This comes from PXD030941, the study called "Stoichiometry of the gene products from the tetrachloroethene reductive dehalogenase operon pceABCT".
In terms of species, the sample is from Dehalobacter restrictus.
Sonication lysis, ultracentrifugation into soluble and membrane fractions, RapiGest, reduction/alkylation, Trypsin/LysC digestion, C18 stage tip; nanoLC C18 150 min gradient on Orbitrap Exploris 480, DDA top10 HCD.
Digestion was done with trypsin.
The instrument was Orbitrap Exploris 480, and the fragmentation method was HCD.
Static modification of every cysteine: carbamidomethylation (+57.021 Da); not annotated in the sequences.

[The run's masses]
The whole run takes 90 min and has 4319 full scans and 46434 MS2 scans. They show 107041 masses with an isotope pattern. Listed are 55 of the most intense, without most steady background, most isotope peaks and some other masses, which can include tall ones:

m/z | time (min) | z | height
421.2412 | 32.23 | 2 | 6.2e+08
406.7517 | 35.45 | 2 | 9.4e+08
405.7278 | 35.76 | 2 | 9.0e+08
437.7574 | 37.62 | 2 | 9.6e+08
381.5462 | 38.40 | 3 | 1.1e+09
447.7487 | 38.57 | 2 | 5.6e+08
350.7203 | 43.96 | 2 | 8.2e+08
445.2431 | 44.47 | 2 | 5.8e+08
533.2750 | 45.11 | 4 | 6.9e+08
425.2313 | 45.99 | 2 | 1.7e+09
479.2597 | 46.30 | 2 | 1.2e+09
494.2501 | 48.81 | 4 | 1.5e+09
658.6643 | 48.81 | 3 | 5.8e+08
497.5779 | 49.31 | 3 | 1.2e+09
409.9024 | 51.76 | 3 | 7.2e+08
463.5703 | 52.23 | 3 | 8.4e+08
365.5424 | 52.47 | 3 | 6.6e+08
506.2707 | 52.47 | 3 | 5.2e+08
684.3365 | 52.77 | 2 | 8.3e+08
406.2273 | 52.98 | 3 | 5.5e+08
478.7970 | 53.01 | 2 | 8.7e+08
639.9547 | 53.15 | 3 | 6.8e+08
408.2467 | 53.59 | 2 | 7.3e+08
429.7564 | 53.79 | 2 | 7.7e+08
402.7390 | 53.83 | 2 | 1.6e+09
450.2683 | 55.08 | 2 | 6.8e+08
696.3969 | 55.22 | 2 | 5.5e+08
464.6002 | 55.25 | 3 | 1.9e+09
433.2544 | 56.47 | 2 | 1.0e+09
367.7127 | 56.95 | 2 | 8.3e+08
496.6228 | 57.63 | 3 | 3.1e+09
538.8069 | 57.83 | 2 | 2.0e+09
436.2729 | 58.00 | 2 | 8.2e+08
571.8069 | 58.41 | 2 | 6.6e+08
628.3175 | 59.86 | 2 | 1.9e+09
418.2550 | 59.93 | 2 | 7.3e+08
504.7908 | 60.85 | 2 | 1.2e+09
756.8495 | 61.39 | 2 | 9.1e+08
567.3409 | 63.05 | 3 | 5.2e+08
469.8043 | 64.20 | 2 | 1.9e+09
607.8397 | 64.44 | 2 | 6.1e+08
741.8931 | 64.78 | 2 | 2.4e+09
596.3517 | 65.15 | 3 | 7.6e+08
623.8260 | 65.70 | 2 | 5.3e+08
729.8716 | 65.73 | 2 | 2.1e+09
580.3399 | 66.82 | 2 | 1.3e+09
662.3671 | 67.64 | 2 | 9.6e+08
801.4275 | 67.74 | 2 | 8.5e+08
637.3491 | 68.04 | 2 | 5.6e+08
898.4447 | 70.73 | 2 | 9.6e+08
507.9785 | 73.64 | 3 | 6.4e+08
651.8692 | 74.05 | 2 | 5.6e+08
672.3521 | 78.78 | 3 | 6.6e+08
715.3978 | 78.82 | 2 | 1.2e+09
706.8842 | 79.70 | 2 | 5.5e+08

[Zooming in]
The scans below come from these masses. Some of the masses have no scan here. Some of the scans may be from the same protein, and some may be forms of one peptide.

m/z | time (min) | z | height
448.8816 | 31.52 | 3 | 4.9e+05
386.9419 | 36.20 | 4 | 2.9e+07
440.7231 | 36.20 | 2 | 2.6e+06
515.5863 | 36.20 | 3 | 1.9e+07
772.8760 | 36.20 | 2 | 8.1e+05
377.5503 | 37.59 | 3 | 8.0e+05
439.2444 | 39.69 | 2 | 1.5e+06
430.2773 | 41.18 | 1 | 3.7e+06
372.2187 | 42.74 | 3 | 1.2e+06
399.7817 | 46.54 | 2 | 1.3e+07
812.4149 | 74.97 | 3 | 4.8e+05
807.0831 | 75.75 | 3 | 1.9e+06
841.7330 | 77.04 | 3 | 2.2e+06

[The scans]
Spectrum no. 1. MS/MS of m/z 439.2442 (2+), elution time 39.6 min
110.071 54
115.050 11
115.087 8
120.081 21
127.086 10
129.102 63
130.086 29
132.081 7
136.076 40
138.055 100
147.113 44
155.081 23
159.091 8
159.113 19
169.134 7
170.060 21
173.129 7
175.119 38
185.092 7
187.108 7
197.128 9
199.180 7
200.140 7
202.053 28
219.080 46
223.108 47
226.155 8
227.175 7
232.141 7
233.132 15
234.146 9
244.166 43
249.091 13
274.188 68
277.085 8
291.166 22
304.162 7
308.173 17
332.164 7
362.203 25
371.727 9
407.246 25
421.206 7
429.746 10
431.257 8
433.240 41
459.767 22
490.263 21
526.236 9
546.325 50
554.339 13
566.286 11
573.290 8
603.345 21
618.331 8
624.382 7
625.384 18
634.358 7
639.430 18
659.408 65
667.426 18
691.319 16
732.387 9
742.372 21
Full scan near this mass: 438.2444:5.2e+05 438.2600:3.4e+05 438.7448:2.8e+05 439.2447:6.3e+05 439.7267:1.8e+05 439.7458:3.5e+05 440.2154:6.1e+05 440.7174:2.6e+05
Putative IDs: {"AM(+15.99)IIAAGSK": "very strong"}
Annotated peaks: y1 (147.113); y2 (234.146); y3 (291.166); y4 (362.203); y5 (433.240); y6 (546.325); y7 (659.408); b2 (219.080); b3 (332.164); y1-H2O (129.102); y1-NH3 (130.086); b2-CH4SO (155.081); precursor-CH4SO++ (407.246)

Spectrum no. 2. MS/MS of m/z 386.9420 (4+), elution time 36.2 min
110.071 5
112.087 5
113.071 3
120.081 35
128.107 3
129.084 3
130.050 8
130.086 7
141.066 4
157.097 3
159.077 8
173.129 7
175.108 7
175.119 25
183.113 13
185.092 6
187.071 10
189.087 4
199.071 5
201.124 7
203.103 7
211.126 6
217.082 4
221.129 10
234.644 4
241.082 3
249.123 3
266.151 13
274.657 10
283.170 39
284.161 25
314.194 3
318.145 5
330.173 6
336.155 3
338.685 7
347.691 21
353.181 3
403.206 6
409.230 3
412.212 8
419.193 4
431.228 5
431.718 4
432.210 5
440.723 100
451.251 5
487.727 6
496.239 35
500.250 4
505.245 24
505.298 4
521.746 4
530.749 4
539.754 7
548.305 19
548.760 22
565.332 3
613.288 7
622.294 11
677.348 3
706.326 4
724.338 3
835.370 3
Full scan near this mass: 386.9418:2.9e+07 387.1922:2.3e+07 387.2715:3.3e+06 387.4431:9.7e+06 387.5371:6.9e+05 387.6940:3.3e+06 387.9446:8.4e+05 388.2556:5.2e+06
Putative IDs: {"VTTFSEGEEPHRR": "very strong"}
Annotated peaks: y1 (175.119); y3++ (234.644); y4 (565.332); y4++ (283.170); y5++ (347.691); y6++ (412.212); y7++ (440.723); y8++ (505.245); y9++ (548.760); y10++ (622.294); b2 (201.124); y2-NH3 (314.194); y3-NH3 (451.251); y4-NH3 (548.305); y4-NH3++ (274.657); y5-NH3 (677.348); y5-H2O++ (338.685); y6-H2O++ (403.206); y7-H2O++ (431.718); y7-NH3++ (432.210); y8-H2O++ (496.239); y9-H2O++ (539.754); y10-H2O++ (613.288); b2-H2O (183.113); b3-H2O (284.161); b4-H2O (431.228); a2 (173.129); EG-CO internal (159.077); TT-CO internal (175.108); TT-H2O internal (185.092); EG internal (187.071); SE-CO internal (189.087); SE-H2O internal (199.071); TT internal (203.103); SE internal (217.082); TF-CO internal (221.129); TF internal (249.123); TFS-H2O internal (318.145); TFS internal (336.155); Imm-H (110.071); Imm-R-NH3 (112.087); Imm-F (120.081)

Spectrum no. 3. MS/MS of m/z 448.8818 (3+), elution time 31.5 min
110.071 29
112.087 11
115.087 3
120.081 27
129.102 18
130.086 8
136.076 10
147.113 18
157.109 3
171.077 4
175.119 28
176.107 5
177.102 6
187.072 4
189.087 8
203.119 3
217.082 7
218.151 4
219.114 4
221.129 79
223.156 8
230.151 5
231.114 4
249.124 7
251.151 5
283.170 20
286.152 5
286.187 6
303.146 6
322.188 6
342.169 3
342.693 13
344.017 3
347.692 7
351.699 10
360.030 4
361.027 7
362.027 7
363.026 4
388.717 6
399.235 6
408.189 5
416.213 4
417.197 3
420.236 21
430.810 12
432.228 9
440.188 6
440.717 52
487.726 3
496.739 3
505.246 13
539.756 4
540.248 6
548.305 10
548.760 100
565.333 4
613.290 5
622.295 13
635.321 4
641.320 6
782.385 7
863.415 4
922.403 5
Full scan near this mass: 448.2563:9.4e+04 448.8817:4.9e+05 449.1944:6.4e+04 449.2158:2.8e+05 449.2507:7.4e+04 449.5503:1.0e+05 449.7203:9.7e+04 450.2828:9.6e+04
Against scan 2, this peptide measures about 200.12 Da lighter. Shared peaks include that scan's y1, y4, y4++, y5++, y8++, y9++ and y10++.
Putative IDs: {"TFSEGEEPHRR": "very strong"}
Annotated peaks: y1 (175.119); y4 (565.333); y4++ (283.170); y5++ (347.692); y8++ (505.246); y9++ (548.760); y10++ (622.295); b2 (249.124); y1-H2O (157.109); y4-NH3 (548.305); y7-NH3 (863.415); y9-H2O++ (539.756); y9-NH3++ (540.248); y10-H2O++ (613.290); b2-H2O (231.114); a2 (221.129); EG internal (187.072); SE-CO internal (189.087); SE internal (217.082); Imm-H (110.071); Imm-R-NH3 (112.087); Imm-F (120.081)

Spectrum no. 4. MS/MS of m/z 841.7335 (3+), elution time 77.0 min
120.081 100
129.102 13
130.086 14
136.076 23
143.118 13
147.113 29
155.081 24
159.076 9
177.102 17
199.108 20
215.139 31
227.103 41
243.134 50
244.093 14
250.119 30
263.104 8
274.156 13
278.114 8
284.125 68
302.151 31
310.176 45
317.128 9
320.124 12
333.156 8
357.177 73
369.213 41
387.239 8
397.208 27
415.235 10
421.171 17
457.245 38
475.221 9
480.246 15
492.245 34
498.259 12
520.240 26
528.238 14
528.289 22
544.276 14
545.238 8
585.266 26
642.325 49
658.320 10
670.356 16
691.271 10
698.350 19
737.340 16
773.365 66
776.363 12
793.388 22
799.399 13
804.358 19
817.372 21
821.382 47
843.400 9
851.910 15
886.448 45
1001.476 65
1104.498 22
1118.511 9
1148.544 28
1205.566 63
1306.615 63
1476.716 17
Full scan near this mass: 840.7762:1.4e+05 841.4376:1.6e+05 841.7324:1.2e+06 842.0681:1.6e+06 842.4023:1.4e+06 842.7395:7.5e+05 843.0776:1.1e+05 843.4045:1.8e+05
Putative IDs: {"IENYPGFPEGITGFDLMNAFYK": "very strong"}
Annotated peaks: y1 (147.113); y2 (310.176); y3 (457.245); y5 (642.325); y6 (773.365); y7 (886.448); y8 (1001.476); y9 (1148.544); y10 (1205.566); y11 (1306.615); y13 (1476.716); y15++ (851.910); b2 (243.134); b3 (357.177); b4 (520.240); b7 (821.382); b10 (1104.498); y1-H2O (129.102); y1-NH3 (130.086); y15-NH3++ (843.400); b7-NH3 (804.358); a2 (215.139); a4 (492.245); a7 (793.388); PG internal (155.081); TG internal (159.076); PE-CO internal (199.108); PE internal (227.103); EN internal (244.093); NY-CO internal (250.119); FD internal (263.104); NY internal (278.114); PEG internal (284.125); PGF internal (302.151); MNA internal (317.128); GFD internal (320.124); NAF internal (333.156); PEGI internal (397.208); TGFD internal (421.171); PEGIT internal (498.259); PGFPEG internal (585.266); Imm-F (120.081); Imm-Y (136.076)

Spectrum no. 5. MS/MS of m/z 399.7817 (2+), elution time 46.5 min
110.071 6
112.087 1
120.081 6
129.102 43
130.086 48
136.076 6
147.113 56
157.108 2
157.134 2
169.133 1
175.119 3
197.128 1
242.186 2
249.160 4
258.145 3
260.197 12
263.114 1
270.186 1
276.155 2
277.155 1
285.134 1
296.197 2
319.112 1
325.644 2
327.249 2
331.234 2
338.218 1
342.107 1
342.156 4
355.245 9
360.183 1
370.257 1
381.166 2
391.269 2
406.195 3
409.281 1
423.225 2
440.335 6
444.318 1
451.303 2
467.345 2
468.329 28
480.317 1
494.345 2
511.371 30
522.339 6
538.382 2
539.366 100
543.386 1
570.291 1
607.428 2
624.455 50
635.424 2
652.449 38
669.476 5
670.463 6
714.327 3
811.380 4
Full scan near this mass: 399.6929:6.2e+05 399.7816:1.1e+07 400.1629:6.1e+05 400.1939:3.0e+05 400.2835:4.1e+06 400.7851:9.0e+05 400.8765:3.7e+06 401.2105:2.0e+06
Putative IDs: {"RVVLALK": "very strong"}
Annotated peaks: y1 (147.113); y2 (260.197); y3 (331.234); y4 (444.318); y5 (543.386); b3 (355.245); b4 (468.329); b5 (539.366); b5++ (270.186); b6 (652.449); y1-H2O (129.102); y1-NH3 (130.086); y2-H2O (242.186); b3-NH3 (338.218); b4-NH3 (451.303); b5-NH3 (522.339); b6-NH3 (635.424); a3 (327.249); a4 (440.335); a5 (511.371); a6 (624.455); precursor-NH3++ (391.269); Imm-R-NH3 (112.087)

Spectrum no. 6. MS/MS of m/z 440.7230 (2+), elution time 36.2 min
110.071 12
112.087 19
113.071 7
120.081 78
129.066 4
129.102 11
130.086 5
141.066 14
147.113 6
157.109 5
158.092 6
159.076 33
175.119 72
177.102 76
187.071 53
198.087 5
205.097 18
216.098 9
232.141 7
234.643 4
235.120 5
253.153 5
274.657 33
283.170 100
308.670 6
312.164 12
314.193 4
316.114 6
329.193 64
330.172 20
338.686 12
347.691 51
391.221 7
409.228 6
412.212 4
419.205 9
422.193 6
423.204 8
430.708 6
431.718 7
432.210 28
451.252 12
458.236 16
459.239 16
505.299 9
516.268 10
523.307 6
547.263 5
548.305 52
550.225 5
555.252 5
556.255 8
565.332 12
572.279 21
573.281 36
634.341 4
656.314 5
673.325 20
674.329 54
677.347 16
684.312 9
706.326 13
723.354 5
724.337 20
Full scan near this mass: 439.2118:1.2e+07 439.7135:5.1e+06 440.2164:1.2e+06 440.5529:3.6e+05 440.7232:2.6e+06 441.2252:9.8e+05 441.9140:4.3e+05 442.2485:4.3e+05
Relative to scan 3, this peptide measures about 464.19 Da lighter. The peaks in common include scan 3's y1, y4, y4++ and y5++.
Putative IDs: {"GEEPHRR": "very strong"}
Annotated peaks: y1 (175.119); y4 (565.332); y4++ (283.170); y5++ (347.691); y6++ (412.212); b2 (187.071); b3 (316.114); b5 (550.225); b6 (706.326); y1-H2O (157.109); y1-NH3 (158.092); y2-NH3 (314.193); y3-NH3 (451.252); y4-NH3 (548.305); y4-NH3++ (274.657); y5-NH3 (677.347); y5-H2O++ (338.686); a2 (159.076); precursor-H2O++ (431.718); precursor-NH3++ (432.210); PH internal (235.120); PHR internal (391.221); Imm-H (110.071); Imm-R-NH3 (112.087)

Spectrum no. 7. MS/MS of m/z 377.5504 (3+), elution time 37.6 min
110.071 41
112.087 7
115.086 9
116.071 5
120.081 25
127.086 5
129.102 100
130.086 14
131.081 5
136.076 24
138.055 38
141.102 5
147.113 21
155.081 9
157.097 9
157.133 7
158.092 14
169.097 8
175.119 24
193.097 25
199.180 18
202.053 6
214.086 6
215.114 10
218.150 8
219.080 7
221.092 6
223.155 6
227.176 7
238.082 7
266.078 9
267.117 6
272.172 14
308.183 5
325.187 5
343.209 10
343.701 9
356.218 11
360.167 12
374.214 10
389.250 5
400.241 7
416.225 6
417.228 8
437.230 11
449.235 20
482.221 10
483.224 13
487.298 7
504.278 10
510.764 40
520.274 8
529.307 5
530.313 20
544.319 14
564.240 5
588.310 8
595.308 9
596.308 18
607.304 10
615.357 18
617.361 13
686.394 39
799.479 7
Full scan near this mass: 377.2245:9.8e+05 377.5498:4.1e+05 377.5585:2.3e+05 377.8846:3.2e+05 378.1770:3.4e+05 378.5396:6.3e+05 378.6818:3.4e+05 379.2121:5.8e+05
Compared with scan 1, the neutral mass is about 253.16 Da heavier. Recurring here: scan 1's b2. Shifted by that mass: that scan's y2 to 487.298 (y4 here), y3 to 544.319 (y5 here), y4 to 615.357 (y6 here), y5 to 686.394 (y7 here), y6 to 799.479 (y8 here).
Putative IDs: {"AM(+15.99)IIAAGSKPR": "very strong"}
Annotated peaks: y1 (175.119); y2 (272.172); y4 (487.298); y5 (544.319); y6 (615.357); y6++ (308.183); y7 (686.394); y7++ (343.701); y8 (799.479); y8++ (400.241); b2 (219.080); y1-NH3 (158.092); b2-CH4SO (155.081); precursor-CH4SO+++ (356.218); M(+15.99)II internal (374.214); Imm-R-NH3 (112.087)

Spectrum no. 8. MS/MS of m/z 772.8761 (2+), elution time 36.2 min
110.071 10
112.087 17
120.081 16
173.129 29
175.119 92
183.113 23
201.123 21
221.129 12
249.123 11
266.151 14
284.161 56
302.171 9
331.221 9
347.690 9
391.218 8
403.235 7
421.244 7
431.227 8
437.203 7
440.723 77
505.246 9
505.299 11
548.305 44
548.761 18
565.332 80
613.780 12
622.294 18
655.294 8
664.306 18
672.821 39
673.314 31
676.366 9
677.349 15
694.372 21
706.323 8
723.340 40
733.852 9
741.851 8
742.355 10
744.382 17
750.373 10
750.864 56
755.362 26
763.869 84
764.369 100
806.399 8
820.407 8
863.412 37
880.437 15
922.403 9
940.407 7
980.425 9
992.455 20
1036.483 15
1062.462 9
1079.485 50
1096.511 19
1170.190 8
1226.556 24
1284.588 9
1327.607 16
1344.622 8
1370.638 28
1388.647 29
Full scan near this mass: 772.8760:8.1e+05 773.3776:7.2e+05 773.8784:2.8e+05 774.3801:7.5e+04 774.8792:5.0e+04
The same neutral mass as scan 2, in a different charge state and at about the same time. Shared peaks include scan 2's b2, y1, y4, y7++, y8++, y9++ and y10++.
Putative IDs: {"VTTFSEGEEPHRR": "very strong"}
Annotated peaks: y1 (175.119); y2 (331.221); y4 (565.332); y5 (694.372); y7 (880.437); y7++ (440.723); y8++ (505.246); y9 (1096.511); y9++ (548.761); y10++ (622.294); y11 (1344.622); y11++ (672.821); y12++ (723.340); b2 (201.123); b3 (302.171); b9 (980.425); b12 (1370.638); y4-NH3 (548.305); y5-H2O (676.366); y5-NH3 (677.349); y6-NH3 (806.399); y7-NH3 (863.412); y8-NH3 (992.455); y9-NH3 (1079.485); y10-NH3 (1226.556); y10-NH3++ (613.780); y11-NH3 (1327.607); y11-NH3++ (664.306); b2-H2O (183.113); b3-H2O (284.161); b4-H2O (431.227); a2 (173.129); precursor-H2O++ (763.869); precursor-NH3++ (764.369); TF-CO internal (221.129); TF internal (249.123); PHR internal (391.218); TTFS internal (437.203); Imm-H (110.071); Imm-R-NH3 (112.087); Imm-F (120.081)

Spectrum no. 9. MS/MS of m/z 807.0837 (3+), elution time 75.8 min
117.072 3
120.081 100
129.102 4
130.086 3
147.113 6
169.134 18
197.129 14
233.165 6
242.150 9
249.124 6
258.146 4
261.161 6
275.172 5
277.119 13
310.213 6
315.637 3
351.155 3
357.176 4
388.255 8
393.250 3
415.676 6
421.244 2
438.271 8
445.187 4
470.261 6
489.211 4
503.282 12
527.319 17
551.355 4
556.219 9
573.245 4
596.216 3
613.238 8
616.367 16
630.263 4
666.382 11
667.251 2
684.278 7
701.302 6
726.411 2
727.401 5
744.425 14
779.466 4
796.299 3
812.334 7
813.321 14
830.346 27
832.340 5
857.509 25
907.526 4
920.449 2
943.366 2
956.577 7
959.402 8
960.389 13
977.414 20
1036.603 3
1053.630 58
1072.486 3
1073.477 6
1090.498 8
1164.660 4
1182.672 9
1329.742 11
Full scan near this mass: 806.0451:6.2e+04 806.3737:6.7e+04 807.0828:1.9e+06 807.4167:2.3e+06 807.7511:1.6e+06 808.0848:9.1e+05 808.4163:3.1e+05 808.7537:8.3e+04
Putative IDs: {"QAMNQGAEFIFEPVLQLDLQK": "very strong"}
Annotated peaks: y1 (147.113); y2 (275.172); y3 (388.255); y4 (503.282); y5 (616.367); y6 (744.425); y7 (857.509); y8 (956.577); y9 (1053.630); y9++ (527.319); y10 (1182.672); y11 (1329.742); b4 (445.187); b5 (573.245); b6 (630.263); b7 (701.302); b8 (830.346); b9 (977.414); b10 (1090.498); y1-H2O (129.102); y1-NH3 (130.086); y2-NH3 (258.146); y6-H2O (726.411); y6-NH3 (727.401); y9-NH3 (1036.603); y10-H2O (1164.660); b5-NH3 (556.219); b6-NH3 (613.238); b7-NH3 (684.278); b8-H2O (812.334); b8-NH3 (813.321); b9-H2O (959.402); b9-NH3 (960.389); b10-H2O (1072.486); b10-NH3 (1073.477); PV-CO internal (169.134); PV internal (197.129); FI-CO internal (233.165); LQ internal (242.150); EF-CO internal (249.124); FI internal (261.161); EF internal (277.119); PVL internal (310.213); QLD internal (357.176); PVLQ internal (438.271); LQLD internal (470.261); PVLQL internal (551.355); PVLQLD internal (666.382); Imm-F (120.081)

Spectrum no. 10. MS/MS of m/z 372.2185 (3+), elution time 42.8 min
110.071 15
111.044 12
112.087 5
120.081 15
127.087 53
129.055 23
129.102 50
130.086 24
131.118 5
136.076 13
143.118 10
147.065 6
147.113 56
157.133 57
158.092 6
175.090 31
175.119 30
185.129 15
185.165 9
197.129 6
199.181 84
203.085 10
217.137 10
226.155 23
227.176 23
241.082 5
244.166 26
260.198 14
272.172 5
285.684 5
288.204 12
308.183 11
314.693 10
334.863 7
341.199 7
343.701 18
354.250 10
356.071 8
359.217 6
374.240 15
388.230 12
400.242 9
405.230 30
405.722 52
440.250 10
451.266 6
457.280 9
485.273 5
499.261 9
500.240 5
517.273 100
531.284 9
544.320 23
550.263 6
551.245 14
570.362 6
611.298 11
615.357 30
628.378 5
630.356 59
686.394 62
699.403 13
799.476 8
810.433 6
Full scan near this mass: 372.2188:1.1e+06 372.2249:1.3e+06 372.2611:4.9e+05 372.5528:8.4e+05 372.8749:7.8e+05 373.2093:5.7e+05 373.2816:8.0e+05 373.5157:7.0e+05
Relative to scan 7, the neutral mass is about 16.00 Da lighter. The peaks in common include scan 7's y2, y5, y6, y6++, y7, y7++, y8 and y8++. Moved by the same mass: that scan's b2 to 203.085.
Putative IDs: {"AMIIAAGSKPR": "very strong"}
Annotated peaks: y1 (175.119); y2 (272.172); y5 (544.320); y6 (615.357); y6++ (308.183); y7 (686.394); y7++ (343.701); y8 (799.476); y8++ (400.242); b2 (203.085); y1-NH3 (158.092); a2 (175.090); Imm-R-NH3 (112.087)

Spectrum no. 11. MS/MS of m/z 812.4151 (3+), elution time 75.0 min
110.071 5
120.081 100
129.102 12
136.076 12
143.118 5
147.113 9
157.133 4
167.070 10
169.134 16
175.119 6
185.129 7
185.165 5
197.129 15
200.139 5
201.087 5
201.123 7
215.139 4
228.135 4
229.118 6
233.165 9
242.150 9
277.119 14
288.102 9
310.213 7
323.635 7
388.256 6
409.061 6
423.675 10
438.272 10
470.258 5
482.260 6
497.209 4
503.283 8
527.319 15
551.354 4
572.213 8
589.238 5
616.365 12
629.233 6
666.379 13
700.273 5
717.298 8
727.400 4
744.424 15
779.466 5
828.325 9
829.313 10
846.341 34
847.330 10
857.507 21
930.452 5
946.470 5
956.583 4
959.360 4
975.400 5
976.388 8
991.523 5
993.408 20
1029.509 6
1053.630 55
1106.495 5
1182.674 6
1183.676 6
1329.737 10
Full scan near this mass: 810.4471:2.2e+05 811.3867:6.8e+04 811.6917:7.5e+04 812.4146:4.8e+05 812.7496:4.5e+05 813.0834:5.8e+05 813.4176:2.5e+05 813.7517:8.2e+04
Compared with scan 9, this peptide measures about 15.99 Da heavier. Shared peaks include scan 9's y5, y6, y7, y8, y9, y9++, y10 and y11. Shifted by that mass: that scan's b5 to 589.238, b7 to 717.298, b8 to 846.341, b9 to 993.408, b10 to 1106.495.
Putative IDs: {"QAM(+15.99)NQGAEFIFEPVLQLDLQK": "very strong"}
Annotated peaks: y1 (147.113); y3 (388.256); y4 (503.283); y5 (616.365); y6 (744.424); y7 (857.507); y8 (956.583); y9 (1053.630); y9++ (527.319); y10 (1182.674); y11 (1329.737); b5 (589.238); b7 (717.298); b8 (846.341); b9 (993.408); b10 (1106.495); y1-H2O (129.102); y6-NH3 (727.400); b5-NH3 (572.213); b6-NH3 (629.233); b7-NH3 (700.273); b8-H2O (828.325); b8-NH3 (829.313); b9-H2O (975.400); b9-NH3 (976.388); PV-CO internal (169.134); PV internal (197.129); AE internal (201.087); LD-CO internal (201.123); LD internal (229.118); LQ internal (242.150); EF internal (277.119); PVL internal (310.213); PVLQ internal (438.272); LQLD internal (470.258); PVLQL internal (551.354); PVLQLD internal (666.379); Imm-F (120.081); y10 13C (1183.676)

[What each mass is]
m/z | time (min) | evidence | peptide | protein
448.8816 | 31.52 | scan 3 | TFSEGEEPHRR | khpB
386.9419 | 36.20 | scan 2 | VTTFSEGEEPHRR | khpB
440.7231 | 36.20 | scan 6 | GEEPHRR | khpB
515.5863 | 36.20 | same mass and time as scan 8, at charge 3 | VTTFSEGEEPHRR | khpB
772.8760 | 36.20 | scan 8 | VTTFSEGEEPHRR | khpB
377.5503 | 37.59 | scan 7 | AM(+15.99)IIAAGSKPR | trxB
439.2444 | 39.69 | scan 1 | AM(+15.99)IIAAGSK | trxB
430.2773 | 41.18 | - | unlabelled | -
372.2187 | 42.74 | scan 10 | AMIIAAGSKPR | trxB
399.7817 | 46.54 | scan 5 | RVVLALK | khpB
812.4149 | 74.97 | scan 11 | QAM(+15.99)NQGAEFIFEPVLQLDLQK | trxB
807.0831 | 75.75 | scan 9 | QAMNQGAEFIFEPVLQLDLQK | trxB
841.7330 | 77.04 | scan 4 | IENYPGFPEGITGFDLMNAFYK | trxB

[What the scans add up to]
- Scans 1, 4, 7, 9, 10 and 11: 4 peptides of Thioredoxin reductase (trxB, A0A857DGQ2). These scans cover residues 45-87 and 103-113 of its 304 residues.
- Scans 2, 3, 5, 6 and 8: 4 peptides of RNA-binding protein KhpB (khpB, A0A857DMK8). These scans cover residues 188-206 of its 213 residues.